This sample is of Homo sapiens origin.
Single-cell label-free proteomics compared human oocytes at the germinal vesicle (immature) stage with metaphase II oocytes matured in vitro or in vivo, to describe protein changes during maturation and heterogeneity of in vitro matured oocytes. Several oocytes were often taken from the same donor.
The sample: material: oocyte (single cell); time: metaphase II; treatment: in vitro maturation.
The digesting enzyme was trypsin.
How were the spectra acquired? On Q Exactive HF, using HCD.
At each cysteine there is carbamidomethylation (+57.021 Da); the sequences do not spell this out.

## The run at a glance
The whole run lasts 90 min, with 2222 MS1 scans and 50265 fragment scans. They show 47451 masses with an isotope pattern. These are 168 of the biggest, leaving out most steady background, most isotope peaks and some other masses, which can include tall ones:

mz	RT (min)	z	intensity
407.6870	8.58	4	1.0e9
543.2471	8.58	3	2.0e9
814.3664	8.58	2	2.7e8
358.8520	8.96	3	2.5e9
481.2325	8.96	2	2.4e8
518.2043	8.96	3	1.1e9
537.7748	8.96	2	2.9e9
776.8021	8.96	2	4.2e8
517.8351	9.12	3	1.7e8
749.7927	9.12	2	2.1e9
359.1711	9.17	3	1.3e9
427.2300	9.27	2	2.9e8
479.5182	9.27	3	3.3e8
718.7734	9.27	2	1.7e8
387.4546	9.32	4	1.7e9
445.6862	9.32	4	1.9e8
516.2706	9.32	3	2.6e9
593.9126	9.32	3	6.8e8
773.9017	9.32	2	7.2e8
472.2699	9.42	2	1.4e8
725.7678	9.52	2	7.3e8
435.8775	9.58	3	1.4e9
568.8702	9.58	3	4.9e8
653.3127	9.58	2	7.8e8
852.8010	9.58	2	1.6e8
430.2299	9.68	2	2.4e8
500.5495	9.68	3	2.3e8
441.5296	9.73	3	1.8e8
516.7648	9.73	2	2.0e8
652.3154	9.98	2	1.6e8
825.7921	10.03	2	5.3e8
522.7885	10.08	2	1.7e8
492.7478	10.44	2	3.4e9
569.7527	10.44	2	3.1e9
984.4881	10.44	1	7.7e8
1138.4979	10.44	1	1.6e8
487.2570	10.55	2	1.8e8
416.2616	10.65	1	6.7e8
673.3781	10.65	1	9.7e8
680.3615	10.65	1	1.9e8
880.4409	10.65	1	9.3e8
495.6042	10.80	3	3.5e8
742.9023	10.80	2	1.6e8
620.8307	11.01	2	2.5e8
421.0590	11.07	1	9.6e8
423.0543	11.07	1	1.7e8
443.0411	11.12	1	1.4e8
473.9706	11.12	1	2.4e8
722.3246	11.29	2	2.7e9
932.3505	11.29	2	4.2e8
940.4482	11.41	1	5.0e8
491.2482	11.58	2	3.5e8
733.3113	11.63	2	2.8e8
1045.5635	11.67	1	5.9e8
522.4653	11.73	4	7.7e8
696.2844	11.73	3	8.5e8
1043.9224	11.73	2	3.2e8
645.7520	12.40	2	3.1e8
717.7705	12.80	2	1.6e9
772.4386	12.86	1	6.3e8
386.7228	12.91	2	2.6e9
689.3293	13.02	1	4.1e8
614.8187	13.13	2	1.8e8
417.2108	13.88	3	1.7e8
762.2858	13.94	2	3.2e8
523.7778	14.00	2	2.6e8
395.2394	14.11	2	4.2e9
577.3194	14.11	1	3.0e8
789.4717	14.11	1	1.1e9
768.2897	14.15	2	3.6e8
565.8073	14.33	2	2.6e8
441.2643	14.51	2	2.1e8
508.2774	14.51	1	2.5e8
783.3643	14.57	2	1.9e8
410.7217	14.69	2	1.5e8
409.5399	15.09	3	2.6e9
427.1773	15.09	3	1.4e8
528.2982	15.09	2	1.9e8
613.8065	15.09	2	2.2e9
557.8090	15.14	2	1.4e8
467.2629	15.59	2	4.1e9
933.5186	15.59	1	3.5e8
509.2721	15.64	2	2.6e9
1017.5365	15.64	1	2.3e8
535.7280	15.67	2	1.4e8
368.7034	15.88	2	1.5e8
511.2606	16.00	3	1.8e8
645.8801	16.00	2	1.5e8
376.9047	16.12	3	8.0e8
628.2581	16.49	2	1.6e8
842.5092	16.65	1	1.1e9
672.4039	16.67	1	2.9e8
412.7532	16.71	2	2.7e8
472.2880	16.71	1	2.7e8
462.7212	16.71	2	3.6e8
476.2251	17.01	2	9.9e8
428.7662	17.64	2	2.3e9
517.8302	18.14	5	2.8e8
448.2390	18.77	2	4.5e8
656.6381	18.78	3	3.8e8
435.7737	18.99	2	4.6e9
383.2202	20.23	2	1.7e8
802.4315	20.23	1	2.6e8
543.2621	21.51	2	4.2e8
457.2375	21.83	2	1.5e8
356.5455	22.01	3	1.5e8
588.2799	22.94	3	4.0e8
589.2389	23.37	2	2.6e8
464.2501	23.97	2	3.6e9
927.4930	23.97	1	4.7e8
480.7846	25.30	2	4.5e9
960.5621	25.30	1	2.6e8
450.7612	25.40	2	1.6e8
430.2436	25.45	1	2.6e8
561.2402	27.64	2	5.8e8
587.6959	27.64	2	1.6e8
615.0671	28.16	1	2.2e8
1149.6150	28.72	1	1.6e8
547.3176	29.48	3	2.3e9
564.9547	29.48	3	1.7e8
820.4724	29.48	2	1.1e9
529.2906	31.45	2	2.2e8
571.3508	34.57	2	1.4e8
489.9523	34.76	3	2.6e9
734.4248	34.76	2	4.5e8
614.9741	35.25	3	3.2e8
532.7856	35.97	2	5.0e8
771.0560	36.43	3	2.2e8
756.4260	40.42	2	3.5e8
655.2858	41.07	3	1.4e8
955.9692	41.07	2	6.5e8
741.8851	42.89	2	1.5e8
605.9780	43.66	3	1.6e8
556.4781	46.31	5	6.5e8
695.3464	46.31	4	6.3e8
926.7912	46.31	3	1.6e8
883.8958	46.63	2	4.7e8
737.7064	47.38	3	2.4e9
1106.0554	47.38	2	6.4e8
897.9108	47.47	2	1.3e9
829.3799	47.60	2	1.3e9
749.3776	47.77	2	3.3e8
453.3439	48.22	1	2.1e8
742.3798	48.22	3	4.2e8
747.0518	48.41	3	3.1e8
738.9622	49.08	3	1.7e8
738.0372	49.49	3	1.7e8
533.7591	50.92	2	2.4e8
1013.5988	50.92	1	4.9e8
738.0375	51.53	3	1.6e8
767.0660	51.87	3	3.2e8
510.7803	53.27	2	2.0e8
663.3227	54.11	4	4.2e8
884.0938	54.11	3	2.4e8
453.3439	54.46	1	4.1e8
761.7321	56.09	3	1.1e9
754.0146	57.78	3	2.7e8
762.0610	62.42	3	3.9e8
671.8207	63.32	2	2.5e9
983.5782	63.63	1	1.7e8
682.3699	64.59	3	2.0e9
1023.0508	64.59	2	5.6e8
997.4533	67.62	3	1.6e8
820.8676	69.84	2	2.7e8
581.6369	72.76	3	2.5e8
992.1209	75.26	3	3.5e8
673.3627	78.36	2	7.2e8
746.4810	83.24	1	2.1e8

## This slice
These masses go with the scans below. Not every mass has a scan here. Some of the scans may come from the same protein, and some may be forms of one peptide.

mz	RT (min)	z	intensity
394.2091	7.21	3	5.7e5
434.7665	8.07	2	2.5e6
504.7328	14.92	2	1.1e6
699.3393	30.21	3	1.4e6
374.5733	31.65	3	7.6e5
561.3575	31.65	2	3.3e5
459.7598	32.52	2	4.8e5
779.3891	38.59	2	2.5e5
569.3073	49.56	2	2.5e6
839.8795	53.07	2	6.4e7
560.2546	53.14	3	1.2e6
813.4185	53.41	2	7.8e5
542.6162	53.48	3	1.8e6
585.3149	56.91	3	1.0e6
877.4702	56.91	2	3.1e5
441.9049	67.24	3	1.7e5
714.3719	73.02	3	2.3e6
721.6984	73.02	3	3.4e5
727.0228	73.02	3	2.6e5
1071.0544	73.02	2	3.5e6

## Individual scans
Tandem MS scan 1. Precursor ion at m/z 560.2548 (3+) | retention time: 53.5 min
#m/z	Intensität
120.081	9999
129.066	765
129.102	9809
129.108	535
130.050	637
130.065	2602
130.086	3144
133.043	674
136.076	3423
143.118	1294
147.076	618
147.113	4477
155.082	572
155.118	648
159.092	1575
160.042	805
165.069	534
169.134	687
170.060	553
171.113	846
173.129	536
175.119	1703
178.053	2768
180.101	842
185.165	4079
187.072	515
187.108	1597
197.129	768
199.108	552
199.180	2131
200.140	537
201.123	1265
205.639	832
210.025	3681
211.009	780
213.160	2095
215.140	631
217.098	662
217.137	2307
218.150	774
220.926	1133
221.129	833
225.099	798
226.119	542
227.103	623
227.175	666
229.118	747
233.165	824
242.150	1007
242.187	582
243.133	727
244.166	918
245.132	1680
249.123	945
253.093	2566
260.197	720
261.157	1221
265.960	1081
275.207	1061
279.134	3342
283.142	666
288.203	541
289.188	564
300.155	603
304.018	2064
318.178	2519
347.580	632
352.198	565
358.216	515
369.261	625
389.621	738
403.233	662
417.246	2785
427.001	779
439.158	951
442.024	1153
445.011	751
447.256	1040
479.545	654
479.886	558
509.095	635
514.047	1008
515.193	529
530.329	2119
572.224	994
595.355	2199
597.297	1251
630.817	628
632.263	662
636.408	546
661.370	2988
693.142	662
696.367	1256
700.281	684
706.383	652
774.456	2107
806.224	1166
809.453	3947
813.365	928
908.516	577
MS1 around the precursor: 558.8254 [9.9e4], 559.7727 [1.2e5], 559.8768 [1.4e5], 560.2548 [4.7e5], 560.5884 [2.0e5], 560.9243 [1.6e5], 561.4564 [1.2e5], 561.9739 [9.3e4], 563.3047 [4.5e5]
Putative IDs: {"DHADSNIVIMLVGNK, carrying an iron(III) ion in place of three protons (+52.911 Da) at an undetermined site": 0.90}
Protein: Ras-related protein Rab-11B (RAB11B, Q15907) (or a close relative)
Fragment matches: 129.102 y1-H2O+, 130.086 y1-NH3+, 147.113 y1+, 225.099 a2+, 253.093 b2+, 261.157 y2+, 318.178 y3+, 417.246 y4+, 530.329 y5+, 661.370 y6+, 693.142 b6+, 774.456 y7+, 806.224 b7+

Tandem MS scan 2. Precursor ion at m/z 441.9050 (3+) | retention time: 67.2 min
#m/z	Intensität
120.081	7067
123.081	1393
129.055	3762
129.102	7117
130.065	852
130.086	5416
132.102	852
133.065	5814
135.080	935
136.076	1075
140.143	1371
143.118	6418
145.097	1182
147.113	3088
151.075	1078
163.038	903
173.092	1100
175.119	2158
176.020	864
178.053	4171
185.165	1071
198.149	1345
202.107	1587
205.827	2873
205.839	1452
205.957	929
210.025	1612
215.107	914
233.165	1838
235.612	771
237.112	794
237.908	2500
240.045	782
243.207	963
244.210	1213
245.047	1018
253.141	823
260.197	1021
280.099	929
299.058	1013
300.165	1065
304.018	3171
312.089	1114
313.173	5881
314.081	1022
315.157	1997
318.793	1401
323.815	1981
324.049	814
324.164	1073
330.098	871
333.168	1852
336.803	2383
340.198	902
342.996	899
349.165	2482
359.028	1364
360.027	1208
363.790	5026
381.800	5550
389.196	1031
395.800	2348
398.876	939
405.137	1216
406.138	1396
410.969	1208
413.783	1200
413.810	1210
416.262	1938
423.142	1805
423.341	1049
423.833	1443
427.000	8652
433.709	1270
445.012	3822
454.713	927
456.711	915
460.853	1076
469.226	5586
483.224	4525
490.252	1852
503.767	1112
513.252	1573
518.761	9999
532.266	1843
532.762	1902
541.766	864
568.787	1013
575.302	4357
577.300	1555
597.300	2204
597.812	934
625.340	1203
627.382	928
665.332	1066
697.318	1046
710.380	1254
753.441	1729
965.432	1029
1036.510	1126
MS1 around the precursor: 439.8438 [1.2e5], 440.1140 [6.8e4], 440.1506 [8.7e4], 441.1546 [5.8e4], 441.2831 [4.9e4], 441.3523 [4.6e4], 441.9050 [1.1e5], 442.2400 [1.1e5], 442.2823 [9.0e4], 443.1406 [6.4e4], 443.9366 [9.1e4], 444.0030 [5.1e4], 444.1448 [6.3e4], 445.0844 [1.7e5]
Putative IDs: {"GLFIIDPNGVIK and a calcium ion in place of two protons (+37.947 Da), position not fixed by the fragments": 0.60, "another sequence or form": 0.40}
Protein: Thioredoxin-dependent peroxide reductase, mitochondrial (PRDX3, P30048), if the peptide is right
Fragment matches: 120.081 immonium F, 129.102 y1-H2O+, 130.086 y1-NH3+, 143.118 a2+, 147.113 y1+, 260.197 y2+, 503.767 y9++, 568.787 y10-NH3++, 577.300 y10++, 627.382 y6+, 697.318 b6+, 965.432 b9+

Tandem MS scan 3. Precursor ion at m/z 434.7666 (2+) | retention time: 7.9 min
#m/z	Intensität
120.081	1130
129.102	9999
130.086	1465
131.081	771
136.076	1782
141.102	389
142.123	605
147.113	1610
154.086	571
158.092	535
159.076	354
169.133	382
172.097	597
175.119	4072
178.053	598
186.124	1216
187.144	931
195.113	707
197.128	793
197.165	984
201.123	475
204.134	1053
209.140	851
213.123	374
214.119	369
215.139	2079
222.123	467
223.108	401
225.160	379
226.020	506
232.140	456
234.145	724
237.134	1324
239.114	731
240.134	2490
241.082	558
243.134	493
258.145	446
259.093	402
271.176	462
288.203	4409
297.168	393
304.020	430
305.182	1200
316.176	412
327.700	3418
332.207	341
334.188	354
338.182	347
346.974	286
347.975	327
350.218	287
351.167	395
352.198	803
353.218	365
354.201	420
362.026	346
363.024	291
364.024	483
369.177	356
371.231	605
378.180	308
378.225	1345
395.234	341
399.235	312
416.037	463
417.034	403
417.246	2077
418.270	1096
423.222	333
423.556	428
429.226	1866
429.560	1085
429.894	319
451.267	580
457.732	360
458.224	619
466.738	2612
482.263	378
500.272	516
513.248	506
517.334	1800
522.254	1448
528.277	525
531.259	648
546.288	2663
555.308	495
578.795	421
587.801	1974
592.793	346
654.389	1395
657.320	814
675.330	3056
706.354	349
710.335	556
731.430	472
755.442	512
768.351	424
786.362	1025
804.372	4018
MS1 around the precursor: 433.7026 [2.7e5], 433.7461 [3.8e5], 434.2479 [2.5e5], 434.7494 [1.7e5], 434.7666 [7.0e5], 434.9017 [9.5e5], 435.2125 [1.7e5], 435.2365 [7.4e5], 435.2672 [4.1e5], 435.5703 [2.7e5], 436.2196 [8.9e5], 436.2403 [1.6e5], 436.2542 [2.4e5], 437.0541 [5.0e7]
Putative IDs: {"LTHVLTGK": 0.99}
Protein: Stromal cell-derived factor 2-like protein 1 (SDF2L1, Q9HCN8)
Fragment matches: 129.102 y1-H2O+, 130.086 y1-NH3+, 147.113 y1+, 186.124 y2-H2O+, 187.144 a2+, 197.128 b2-H2O+, 201.123 y4-NH3++, 204.134 y2+, 215.139 b2+, 305.182 y3+, 327.700 y6++, 334.188 b3-H2O+, 338.182 internal THV, 350.218 internal HVL, 352.198 b3+, 371.231 internal VLTG, 378.225 y7++, 418.270 y4+, 451.267 b4+, 517.334 y5+, 654.389 y6+, 755.442 y7+

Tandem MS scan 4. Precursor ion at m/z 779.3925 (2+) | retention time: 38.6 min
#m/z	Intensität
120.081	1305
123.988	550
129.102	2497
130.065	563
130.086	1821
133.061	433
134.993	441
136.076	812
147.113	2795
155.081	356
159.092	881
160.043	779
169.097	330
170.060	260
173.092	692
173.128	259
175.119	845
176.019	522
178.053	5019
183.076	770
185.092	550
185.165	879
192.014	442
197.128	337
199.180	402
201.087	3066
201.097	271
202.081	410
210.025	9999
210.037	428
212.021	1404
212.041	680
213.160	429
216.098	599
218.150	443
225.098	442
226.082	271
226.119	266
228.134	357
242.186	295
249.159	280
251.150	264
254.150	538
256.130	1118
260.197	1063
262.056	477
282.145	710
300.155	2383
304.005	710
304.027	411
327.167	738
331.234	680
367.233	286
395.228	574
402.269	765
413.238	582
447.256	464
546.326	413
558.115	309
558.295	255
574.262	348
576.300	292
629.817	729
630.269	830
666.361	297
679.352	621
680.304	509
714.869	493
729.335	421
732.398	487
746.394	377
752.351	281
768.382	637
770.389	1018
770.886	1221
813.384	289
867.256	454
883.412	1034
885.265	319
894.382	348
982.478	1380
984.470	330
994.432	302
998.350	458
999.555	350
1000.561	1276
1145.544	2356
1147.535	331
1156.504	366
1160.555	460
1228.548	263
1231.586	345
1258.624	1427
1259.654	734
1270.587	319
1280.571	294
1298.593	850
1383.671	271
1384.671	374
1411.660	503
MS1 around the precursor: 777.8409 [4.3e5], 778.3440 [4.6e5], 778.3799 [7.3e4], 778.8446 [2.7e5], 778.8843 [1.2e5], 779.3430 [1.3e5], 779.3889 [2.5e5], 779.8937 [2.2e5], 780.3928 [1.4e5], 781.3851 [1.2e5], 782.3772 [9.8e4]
Putative IDs: {"EAVLYVDSQEAALK with a sodium ion in place of a proton (+21.982 Da) (unlocalised)": 0.90}
Protein: Ketimine reductase mu-crystallin (CRYM, Q14894)
Fragment matches: 129.102 y1-H2O+, 130.086 y1-NH3+, 136.076 immonium Y, 147.113 y1+, 173.092 a2+, 183.076 b2-H2O+, 201.087 b2+, 242.186 y2-H2O+, 260.197 y2+, 282.145 b3-H2O+, 300.155 b3+, 331.234 y3+, 395.228 b4-H2O+, 402.269 y4+, 413.238 b4+, 447.256 internal AVLY, 558.295 b5-H2O+, 576.300 b5+, 629.817 y11++, 679.352 y12++, 714.869 y13++, 746.394 y7+, 770.389 p-H2O++, 770.886 p-NH3++, 883.412 y8+, 982.478 y9+, 1145.544 y10+, 1156.504 b10+, 1258.624 y11+, 1270.587 a12+, 1280.571 b12-H2O+, 1298.593 b12+, 1383.671 a13+, 1384.671 a13+ isotope, 1411.660 b13+

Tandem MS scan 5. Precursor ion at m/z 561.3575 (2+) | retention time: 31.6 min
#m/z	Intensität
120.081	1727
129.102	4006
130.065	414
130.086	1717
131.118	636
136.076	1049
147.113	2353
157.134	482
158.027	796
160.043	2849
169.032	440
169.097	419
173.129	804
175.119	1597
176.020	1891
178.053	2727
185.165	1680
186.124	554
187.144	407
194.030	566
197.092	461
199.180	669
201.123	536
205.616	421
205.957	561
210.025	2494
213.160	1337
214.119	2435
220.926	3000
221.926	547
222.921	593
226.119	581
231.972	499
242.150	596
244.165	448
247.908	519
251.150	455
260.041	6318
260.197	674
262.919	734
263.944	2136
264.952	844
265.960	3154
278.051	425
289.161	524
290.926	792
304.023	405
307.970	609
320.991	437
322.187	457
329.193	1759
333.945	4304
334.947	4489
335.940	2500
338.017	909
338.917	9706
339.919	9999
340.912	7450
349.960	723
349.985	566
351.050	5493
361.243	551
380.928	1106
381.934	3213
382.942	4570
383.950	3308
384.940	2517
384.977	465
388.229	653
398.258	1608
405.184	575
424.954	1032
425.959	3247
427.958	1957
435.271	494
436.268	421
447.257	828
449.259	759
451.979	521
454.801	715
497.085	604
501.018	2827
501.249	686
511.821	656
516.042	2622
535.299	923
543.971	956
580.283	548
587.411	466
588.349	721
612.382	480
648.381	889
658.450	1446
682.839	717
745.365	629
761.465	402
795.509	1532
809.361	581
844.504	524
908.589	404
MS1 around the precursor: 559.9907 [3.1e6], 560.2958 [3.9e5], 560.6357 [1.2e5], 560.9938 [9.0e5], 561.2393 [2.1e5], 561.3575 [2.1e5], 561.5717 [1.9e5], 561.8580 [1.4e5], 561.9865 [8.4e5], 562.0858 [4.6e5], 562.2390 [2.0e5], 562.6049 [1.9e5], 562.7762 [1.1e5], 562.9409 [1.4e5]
Putative IDs: {"VNIHAIITLK": 0.90}
Protein: Leucine-rich repeat-containing protein 40 (LRRC40, Q9H9A6)
Fragment matches: 129.102 y1-H2O+, 130.086 y1-NH3+, 147.113 y1+, 186.124 a2+, 197.092 b2-NH3+, 214.119 b2+, 260.197 y2+, 361.243 y3+, 398.258 y7++, 454.801 y8++, 511.821 y9++, 535.299 b5+, 587.411 y5+, 648.381 b6+, 658.450 y6+, 761.465 b7+, 795.509 y7+, 844.504 b8-H2O+, 908.589 y8+

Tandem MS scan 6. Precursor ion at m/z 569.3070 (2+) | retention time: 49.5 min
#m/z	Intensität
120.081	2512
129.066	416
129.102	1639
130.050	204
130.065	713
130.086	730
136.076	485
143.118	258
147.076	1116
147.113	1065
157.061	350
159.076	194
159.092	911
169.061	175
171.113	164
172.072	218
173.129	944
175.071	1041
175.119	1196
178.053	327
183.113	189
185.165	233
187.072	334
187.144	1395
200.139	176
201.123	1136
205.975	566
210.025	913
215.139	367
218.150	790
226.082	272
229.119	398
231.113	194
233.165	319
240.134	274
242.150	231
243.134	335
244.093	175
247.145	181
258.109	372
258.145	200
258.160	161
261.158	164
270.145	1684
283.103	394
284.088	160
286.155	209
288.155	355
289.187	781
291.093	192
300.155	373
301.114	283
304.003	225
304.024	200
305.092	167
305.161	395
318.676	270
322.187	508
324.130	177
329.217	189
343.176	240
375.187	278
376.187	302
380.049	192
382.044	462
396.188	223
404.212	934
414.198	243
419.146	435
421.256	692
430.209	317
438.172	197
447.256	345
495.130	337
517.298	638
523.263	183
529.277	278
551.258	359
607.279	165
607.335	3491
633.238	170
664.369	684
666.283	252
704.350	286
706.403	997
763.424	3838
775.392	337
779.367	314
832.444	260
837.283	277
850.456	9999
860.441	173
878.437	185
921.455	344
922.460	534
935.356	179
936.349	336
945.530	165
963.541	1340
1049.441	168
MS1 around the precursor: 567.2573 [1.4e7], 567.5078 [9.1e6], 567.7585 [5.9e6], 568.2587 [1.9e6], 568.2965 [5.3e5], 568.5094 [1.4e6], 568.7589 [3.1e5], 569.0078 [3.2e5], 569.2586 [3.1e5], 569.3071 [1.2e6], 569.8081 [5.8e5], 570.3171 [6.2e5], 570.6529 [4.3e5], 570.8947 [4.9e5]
Putative IDs: {"SSISGVWVFR": 0.99}
Protein: Elongation factor 1-gamma (EEF1G, P26641)
Fragment matches: 120.081 immonium F, 147.076 a2+, 157.061 b2-H2O+, 159.092 immonium W, 173.129 internal SI-CO, 175.071 b2+, 175.119 y1+, 183.113 internal SI-H2O, 201.123 internal SI, 240.134 internal ISG-H2O, 247.145 internal VF, 258.145 internal ISG, 258.160 internal VW-CO, 270.145 b3-H2O+, 286.155 internal VW, 288.155 b3+, 305.161 y2-NH3+, 322.187 y2+, 343.176 internal GVW, 375.187 b4+, 414.198 b5-H2O+, 421.256 y3+, 430.209 internal SGVW, 607.335 y4+, 706.403 y5+, 763.424 y6+, 832.444 y7-H2O+, 850.456 y7+, 945.530 y8-H2O+, 963.541 y8+

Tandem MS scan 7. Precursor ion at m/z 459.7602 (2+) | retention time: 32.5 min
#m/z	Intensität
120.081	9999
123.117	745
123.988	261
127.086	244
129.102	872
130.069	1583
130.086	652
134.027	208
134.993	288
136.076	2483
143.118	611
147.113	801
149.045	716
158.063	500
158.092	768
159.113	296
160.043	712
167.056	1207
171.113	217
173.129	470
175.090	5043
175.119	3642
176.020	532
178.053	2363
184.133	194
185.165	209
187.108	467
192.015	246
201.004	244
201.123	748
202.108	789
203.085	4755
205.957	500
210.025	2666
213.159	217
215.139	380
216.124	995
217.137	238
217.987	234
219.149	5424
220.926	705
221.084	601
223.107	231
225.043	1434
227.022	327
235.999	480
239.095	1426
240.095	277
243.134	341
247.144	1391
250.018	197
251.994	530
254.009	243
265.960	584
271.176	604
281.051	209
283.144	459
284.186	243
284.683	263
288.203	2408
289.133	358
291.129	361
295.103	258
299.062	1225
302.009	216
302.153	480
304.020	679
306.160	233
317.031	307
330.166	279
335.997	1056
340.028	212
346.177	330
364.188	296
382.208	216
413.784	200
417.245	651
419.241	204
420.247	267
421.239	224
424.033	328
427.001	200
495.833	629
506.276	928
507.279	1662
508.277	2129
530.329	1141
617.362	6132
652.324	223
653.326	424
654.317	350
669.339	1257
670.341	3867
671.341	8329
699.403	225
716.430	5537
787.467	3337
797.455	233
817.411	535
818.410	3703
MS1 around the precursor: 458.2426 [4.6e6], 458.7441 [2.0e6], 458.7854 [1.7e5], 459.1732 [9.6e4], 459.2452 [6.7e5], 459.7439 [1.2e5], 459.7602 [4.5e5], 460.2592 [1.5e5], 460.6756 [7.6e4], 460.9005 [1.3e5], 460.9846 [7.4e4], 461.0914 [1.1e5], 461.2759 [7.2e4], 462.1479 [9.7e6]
Putative IDs: {"MAVSLELR": 0.99}
Protein: Importin subunit alpha-8 (KPNA7, A9QM74)
Fragment matches: 158.092 y1-NH3+, 175.090 a2+, 175.119 y1+, 203.085 b2+, 271.176 y2-NH3+, 288.203 y2+, 302.153 b3+, 330.166 internal SLE, 417.245 y3+, 530.329 y4+, 617.362 y5+, 699.403 y6-NH3+, 716.430 y6+, 787.467 y7+

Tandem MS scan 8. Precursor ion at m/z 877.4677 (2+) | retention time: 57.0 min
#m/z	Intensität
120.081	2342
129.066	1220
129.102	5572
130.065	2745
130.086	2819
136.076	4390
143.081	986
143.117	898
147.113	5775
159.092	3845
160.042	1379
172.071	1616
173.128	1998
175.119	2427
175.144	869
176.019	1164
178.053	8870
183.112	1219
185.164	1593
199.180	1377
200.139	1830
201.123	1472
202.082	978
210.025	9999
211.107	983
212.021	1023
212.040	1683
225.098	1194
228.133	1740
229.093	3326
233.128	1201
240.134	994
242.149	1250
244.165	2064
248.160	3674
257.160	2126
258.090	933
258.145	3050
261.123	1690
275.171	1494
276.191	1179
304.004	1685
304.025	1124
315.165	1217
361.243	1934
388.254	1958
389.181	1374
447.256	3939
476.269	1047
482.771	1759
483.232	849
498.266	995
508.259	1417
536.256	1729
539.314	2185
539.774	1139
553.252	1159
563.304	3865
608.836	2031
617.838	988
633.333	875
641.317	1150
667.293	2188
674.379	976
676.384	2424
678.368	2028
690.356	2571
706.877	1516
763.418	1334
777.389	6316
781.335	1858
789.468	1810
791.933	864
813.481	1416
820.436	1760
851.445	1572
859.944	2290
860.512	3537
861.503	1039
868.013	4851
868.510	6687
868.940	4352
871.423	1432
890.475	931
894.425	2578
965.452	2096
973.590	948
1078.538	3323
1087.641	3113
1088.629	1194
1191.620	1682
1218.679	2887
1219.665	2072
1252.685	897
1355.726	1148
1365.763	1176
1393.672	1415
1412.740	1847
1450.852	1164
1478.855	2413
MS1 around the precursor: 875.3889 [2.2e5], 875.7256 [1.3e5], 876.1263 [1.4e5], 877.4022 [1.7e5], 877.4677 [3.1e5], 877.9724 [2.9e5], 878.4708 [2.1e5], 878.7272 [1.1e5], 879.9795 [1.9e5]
Putative IDs: {"NGGLGHMNIALLSDLTK": 0.99}
Protein: Thioredoxin-dependent peroxide reductase, mitochondrial (PRDX3, P30048)
Fragment matches: 129.102 y1-H2O+, 130.086 y1-NH3+, 147.113 y1+, 172.071 b2+, 228.133 internal GGL, 229.093 b3+, 248.160 y2+, 361.243 y3+, 476.269 y4+, 483.232 b10++, 508.259 a6+, 536.256 b6+, 539.774 b11++, 563.304 y5+, 667.293 b7+, 676.384 y6+, 678.368 y12++, 706.877 y13++, 763.418 y14++, 781.335 b8+, 789.468 y7+, 791.933 y15++, 820.436 y16++, 860.512 y8+, 868.940 p-NH3++, 894.425 b9+, 965.452 b10+, 973.590 y9+, 1078.538 b11+, 1087.641 y10+, 1191.620 b12+, 1218.679 y11+, 1355.726 y12+, 1393.672 b14+, 1412.740 y13+

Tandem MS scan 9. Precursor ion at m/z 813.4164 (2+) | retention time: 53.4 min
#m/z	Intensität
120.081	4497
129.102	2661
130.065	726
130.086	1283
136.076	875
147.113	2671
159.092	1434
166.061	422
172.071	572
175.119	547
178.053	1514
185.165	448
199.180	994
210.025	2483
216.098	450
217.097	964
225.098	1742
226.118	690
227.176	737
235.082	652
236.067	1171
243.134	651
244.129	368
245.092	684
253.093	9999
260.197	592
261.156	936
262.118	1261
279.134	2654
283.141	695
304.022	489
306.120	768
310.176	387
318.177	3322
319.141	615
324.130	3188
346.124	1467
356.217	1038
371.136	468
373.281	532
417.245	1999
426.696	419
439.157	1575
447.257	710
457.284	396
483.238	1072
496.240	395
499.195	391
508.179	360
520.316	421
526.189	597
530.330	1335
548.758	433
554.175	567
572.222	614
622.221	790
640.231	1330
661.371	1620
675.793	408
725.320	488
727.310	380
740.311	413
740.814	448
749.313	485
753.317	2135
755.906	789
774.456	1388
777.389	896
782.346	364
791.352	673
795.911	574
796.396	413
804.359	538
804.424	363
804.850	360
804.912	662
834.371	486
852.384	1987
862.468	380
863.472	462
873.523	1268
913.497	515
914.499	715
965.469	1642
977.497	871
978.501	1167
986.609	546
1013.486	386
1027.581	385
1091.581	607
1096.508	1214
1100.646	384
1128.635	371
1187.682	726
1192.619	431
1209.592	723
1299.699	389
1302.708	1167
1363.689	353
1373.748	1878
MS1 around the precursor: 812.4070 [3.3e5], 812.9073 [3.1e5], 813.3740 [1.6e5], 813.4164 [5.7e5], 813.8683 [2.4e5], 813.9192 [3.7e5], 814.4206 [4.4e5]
Compared with scan 1, this peptide measures about 52.92 Da lighter. The peaks in common include scan 1's b2+, y1+, y2+, y3+, y4+, y5+, y6+ and y7+. Shifted by that mass: that scan's b6+ to 640.231, b7+ to 753.317.
Putative IDs: {"DHADSNIVIMLVGNK": 0.90}
Protein: Ras-related protein Rab-11B (RAB11B, Q15907) (or a close relative)
Fragment matches: 129.102 y1-H2O+, 130.086 y1-NH3+, 147.113 y1+, 172.071 internal GN, 225.098 a2+, 235.082 b2-H2O+, 244.129 y2-NH3+, 253.093 b2+, 261.156 y2+, 306.120 b3-H2O+, 318.177 y3+, 324.130 b3+, 417.245 y4+, 426.696 b8++, 439.157 b4+, 457.284 internal IVIM, 483.238 b9++, 508.179 b5-H2O+, 526.189 b5+, 530.330 y5+, 548.758 b10++, 622.221 b6-H2O+, 640.231 b6+, 661.371 y6+, 725.320 a7+, 753.317 b7+, 755.906 y14++, 774.456 y7+, 804.912 p-NH3++, 834.371 b8-H2O+, 852.384 b8+, 873.523 y8+, 965.469 b9+, 986.609 y9+, 1096.508 b10+, 1100.646 y10+, 1187.682 y11+, 1209.592 b11+, 1302.708 y12+, 1373.748 y13+

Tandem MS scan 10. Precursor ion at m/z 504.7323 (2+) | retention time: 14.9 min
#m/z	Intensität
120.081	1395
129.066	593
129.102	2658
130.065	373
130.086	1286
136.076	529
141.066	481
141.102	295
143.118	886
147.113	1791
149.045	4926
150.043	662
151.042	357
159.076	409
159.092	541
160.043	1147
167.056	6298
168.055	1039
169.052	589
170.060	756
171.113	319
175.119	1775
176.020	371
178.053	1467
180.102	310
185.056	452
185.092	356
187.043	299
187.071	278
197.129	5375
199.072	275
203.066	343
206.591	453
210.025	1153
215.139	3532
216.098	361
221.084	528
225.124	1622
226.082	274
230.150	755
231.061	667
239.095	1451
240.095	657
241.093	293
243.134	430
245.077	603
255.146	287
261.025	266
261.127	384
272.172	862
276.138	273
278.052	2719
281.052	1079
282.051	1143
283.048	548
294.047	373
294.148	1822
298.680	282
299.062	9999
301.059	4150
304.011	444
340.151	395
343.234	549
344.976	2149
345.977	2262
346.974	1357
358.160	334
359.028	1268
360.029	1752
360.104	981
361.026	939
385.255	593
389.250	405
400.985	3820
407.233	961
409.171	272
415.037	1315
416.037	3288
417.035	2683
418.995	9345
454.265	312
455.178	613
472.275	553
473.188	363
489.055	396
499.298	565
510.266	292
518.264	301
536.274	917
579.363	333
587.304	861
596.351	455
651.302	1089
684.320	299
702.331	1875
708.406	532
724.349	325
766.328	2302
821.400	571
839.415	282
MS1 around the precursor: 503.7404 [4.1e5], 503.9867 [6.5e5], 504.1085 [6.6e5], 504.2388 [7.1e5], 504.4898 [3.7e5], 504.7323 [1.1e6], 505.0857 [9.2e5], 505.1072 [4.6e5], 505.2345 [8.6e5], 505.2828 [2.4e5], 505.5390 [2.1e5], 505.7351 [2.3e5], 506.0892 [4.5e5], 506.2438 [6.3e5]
Putative IDs: {"ELDDELM(ox)K": 0.90}
Protein: Ketimine reductase mu-crystallin (CRYM, Q14894)
Fragment matches: 129.102 y1-H2O+, 130.086 y1-NH3+, 147.113 y1+, 215.139 a2+, 225.124 b2-H2O+, 230.150 y2-CH4SO+, 243.134 b2+, 276.138 y2-H2O+, 294.148 y2+, 340.151 b3-H2O+, 343.234 y3-CH4SO+, 358.160 b3+, 407.233 y3+, 455.178 b4-H2O+, 472.275 y4-CH4SO+, 473.188 b4+, 518.264 y4-H2O+, 536.274 y4+, 587.304 y5-CH4SO+, 651.302 y5+, 702.331 y6-CH4SO+, 766.328 y6+

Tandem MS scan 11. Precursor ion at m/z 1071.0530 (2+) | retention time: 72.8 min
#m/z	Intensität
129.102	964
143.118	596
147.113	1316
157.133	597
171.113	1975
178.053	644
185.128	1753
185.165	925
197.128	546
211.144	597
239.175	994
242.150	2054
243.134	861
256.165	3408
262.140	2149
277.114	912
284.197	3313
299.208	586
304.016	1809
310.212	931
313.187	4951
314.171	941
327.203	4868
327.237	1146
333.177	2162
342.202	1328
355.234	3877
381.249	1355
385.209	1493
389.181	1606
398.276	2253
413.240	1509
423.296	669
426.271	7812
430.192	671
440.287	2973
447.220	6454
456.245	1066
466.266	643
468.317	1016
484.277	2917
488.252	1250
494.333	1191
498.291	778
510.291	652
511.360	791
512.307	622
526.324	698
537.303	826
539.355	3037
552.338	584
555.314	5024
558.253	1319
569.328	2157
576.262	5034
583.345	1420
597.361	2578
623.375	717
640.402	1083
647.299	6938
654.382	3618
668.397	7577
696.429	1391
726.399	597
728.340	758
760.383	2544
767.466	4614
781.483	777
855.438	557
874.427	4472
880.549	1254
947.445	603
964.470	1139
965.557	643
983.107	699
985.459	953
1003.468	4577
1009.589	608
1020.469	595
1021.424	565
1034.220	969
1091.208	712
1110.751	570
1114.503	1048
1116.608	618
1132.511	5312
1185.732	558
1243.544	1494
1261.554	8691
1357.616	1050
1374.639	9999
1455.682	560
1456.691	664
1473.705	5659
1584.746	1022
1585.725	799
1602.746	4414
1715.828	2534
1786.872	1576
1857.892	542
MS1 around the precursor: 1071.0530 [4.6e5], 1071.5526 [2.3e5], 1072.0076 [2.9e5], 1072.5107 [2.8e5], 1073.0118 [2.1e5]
Putative IDs: {"VAIAALEVLEEENLAENADK": 0.99}
Protein: Ornithine aminotransferase, mitochondrial (OAT, P04181)
Fragment matches: 129.102 y1-H2O+, 143.118 a2+, 147.113 y1+, 157.133 internal AI-CO, 171.113 b2+, 185.128 internal AI, 243.134 internal LE, 256.165 internal AIA, 262.140 y2+, 284.197 b3+, 314.171 internal ALE, 327.203 internal AIAA, 327.237 a4+, 333.177 y3+, 342.202 internal LEV, 355.234 b4+, 385.209 internal AALE, 398.276 a5+, 413.240 internal ALEV, 426.271 b5+, 430.192 y4-NH3+, 447.220 y4+, 511.360 a6+, 539.355 b6+, 558.253 y5-H2O+, 576.262 y5+, 640.402 a7+, 647.299 y6+, 668.397 b7+, 760.383 y7+, 767.466 b8+, 874.427 y8+, 880.549 b9+, 985.459 y9-H2O+, 1003.468 y9+, 1009.589 b10+, 1114.503 y10-H2O+, 1132.511 y10+, 1243.544 y11-H2O+, 1261.554 y11+, 1357.616 y12-NH3+, 1374.639 y12+, 1456.691 y13-NH3+, 1473.705 y13+, 1584.746 y14-H2O+, 1585.725 y14-NH3+, 1602.746 y14+, 1715.828 y15+, 1786.872 y16+, 1857.892 y17+

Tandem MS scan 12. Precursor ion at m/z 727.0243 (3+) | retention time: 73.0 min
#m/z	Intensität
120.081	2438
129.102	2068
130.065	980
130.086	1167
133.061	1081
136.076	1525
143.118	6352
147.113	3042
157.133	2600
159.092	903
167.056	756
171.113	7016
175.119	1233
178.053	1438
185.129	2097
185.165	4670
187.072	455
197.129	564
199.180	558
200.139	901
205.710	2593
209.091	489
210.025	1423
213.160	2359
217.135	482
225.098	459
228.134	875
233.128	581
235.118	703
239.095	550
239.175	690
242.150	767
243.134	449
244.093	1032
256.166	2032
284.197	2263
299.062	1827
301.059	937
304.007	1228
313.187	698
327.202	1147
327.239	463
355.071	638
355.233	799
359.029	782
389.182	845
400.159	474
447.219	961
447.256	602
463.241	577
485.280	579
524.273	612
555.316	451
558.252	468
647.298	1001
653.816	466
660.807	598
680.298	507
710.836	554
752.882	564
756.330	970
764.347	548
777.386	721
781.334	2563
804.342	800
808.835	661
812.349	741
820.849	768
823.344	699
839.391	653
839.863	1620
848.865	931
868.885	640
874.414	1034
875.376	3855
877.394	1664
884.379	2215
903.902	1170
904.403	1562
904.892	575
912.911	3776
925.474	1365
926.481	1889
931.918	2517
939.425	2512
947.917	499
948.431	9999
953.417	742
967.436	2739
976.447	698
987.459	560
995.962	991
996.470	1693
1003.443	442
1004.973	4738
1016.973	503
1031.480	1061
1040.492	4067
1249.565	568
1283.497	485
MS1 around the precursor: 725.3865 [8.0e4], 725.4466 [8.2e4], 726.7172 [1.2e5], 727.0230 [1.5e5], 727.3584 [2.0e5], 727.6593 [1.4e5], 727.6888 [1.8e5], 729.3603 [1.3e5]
Compared with scan 11, this peptide measures about 37.96 Da heavier. The peaks in common include scan 11's b2+, b3+, b4+, y1+, y4+, y6+ and y8+.
Putative IDs: {"VAIAALEVLEEENLAENADK with a potassium ion in place of a proton (+37.956 Da); the site is not settled": 0.90}
Protein: Ornithine aminotransferase, mitochondrial (OAT, P04181)
Fragment matches: 129.102 y1-H2O+, 130.086 y1-NH3+, 143.118 a2+, 147.113 y1+, 157.133 internal AI-CO, 171.113 b2+, 185.129 internal AI, 185.165 internal VL-CO, 187.072 internal AD, 200.139 internal NL-CO, 213.160 internal VL, 228.134 internal NL, 243.134 internal LE, 244.093 internal EN, 256.166 internal AIA, 284.197 b3+, 327.202 internal AIAA, 327.239 a4+, 355.233 b4+, 447.219 y4+, 558.252 y5-H2O+, 647.298 y6+, 756.330 y13++, 812.349 y14-NH3++, 820.849 y14++, 868.885 y15-NH3++, 874.414 y8+, 877.394 y15++, 903.902 y16-H2O++, 904.403 y16-NH3++, 912.911 y16++, 939.425 y17-H2O++, 948.431 y17++, 995.962 y18-H2O++, 996.470 y18-NH3++, 1004.973 y18++, 1031.480 y19-H2O++, 1040.492 y19++

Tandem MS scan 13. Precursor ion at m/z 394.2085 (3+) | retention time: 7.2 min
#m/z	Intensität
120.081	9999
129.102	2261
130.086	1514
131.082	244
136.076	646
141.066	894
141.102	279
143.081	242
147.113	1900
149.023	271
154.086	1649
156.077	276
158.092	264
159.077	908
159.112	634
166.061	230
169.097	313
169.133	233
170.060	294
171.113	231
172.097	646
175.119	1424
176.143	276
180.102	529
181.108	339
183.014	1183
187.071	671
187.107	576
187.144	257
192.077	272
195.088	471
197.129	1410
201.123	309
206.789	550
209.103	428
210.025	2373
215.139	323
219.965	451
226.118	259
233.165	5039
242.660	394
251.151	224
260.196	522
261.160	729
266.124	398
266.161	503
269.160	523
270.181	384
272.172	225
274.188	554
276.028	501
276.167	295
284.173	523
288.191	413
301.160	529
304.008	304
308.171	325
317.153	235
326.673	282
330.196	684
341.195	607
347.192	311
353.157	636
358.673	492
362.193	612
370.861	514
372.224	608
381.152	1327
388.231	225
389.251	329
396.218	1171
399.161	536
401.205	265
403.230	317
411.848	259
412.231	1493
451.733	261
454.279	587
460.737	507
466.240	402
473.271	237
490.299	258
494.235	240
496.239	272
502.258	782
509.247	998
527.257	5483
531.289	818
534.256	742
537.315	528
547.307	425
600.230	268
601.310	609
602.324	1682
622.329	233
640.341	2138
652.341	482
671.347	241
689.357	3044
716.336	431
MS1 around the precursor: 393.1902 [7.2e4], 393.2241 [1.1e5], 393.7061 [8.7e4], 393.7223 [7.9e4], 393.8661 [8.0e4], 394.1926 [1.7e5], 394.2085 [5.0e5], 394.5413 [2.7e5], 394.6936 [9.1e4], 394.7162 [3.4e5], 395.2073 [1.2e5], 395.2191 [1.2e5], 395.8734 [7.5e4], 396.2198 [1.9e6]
Putative IDs: unassigned

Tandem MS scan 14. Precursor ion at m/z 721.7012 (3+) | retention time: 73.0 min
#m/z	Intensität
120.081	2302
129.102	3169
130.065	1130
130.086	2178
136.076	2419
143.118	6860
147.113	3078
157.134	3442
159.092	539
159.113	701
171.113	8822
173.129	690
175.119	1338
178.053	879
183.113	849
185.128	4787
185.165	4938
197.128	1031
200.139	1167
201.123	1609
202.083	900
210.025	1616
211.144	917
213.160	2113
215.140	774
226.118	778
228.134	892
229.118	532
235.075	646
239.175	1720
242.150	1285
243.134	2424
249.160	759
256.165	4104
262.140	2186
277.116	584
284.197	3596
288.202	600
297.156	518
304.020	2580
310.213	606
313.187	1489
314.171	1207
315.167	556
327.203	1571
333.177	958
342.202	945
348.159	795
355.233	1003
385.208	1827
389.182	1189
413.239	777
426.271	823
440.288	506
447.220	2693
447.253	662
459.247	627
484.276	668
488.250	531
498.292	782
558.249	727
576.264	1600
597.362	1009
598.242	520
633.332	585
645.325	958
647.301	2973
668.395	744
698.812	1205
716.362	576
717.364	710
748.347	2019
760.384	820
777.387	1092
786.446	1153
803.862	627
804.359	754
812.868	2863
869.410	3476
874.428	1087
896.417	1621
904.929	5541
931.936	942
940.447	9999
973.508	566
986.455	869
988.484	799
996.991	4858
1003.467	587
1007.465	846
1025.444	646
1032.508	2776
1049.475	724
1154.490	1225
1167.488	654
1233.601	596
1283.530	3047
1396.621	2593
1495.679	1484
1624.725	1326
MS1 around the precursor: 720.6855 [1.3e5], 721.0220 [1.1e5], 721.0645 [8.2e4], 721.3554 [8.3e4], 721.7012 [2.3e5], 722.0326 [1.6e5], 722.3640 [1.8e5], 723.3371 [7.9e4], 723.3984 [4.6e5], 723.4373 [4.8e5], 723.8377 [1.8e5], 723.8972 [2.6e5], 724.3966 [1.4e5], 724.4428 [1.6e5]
Against scan 11, the neutral mass is about 21.99 Da heavier. Recurring here: scan 11's y1+, y2+, y3+, y4+, y5+, y6+, y7+ and y8+. Shifted by that mass: scan 11's y9+ to 1025.444, y10+ to 1154.490, y11+ to 1283.530, y12+ to 1396.621, y13+ to 1495.679.
Putative IDs: {"VAIAALEVLEEENLAENADK with a sodium ion in place of a proton (+21.982 Da); the site is not settled": 0.90}
Protein: Ornithine aminotransferase, mitochondrial (OAT, P04181)
Fragment matches: 129.102 y1-H2O+, 130.086 y1-NH3+, 143.118 a2+, 147.113 y1+, 157.134 internal AI-CO, 171.113 b2+, 185.128 internal AI, 185.165 internal VL-CO, 200.139 internal NL-CO, 201.123 internal EV-CO, 213.160 internal VL, 215.140 internal LE-CO, 228.134 internal NL, 229.118 internal EV, 243.134 internal LE, 256.165 internal AIA, 262.140 y2+, 284.197 b3+, 314.171 internal ALE, 315.167 y3-H2O+, 327.203 internal AIAA, 333.177 y3+, 342.202 internal LEV, 355.233 b4+, 385.208 internal AALE, 413.239 internal ALEV, 426.271 b5+, 447.220 y4+, 558.249 y5-H2O+, 576.264 y5+, 647.301 y6+, 668.395 b7+, 698.812 y12++, 748.347 y13++, 760.384 y7+, 803.862 y14-H2O++, 804.359 y14-NH3++, 812.868 y14++, 869.410 y15++, 874.428 y8+, 896.417 y16-NH3++, 904.929 y16++, 931.936 y17-NH3++, 940.447 y17++, 988.484 y18-NH3++, 996.991 y18++, 1025.444 y9+, 1032.508 y19++, 1154.490 y10+, 1283.530 y11+, 1396.621 y12+, 1495.679 y13+, 1624.725 y14+

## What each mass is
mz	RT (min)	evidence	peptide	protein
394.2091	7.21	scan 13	unknown	-
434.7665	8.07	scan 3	LTHVLTGK	SDF2L1
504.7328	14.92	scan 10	ELDDELM(ox)K	CRYM
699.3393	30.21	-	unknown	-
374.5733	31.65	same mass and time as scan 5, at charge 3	VNIHAIITLK	LRRC40
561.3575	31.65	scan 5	VNIHAIITLK	LRRC40
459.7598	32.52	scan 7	MAVSLELR	KPNA7
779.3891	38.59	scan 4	EAVLYVDSQEAALK with a sodium ion in place of a proton (+21.982 Da); the site is not settled	CRYM
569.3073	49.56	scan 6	SSISGVWVFR	EEF1G
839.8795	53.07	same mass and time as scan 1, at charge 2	DHADSNIVIMLVGNK plus an iron(III) ion in place of three protons (+52.911 Da), site not determined	RAB11B (or a close relative)
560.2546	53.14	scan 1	DHADSNIVIMLVGNK and an iron(III) ion in place of three protons (+52.911 Da), position not fixed by the fragments	RAB11B (or a close relative)
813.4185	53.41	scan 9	DHADSNIVIMLVGNK	RAB11B (or a close relative)
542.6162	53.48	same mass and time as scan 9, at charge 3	DHADSNIVIMLVGNK	RAB11B (or a close relative)
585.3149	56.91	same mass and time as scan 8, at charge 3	NGGLGHMNIALLSDLTK	PRDX3
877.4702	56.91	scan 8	NGGLGHMNIALLSDLTK	PRDX3
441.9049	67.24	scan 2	GLFIIDPNGVIK plus a calcium ion in place of two protons (+37.947 Da), site not determined (uncertain)	PRDX3, if the peptide is right
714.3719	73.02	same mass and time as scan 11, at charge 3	VAIAALEVLEEENLAENADK	OAT
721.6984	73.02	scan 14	VAIAALEVLEEENLAENADK plus a sodium ion in place of a proton (+21.982 Da), site not determined	OAT
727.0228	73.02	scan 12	VAIAALEVLEEENLAENADK and a potassium ion in place of a proton (+37.956 Da), position not fixed by the fragments	OAT
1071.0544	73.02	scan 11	VAIAALEVLEEENLAENADK	OAT

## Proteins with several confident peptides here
- Scans 4 and 10: 2 peptides of Ketimine reductase mu-crystallin (CRYM, Q14894). These scans cover residues 235-256 of its 314 residues.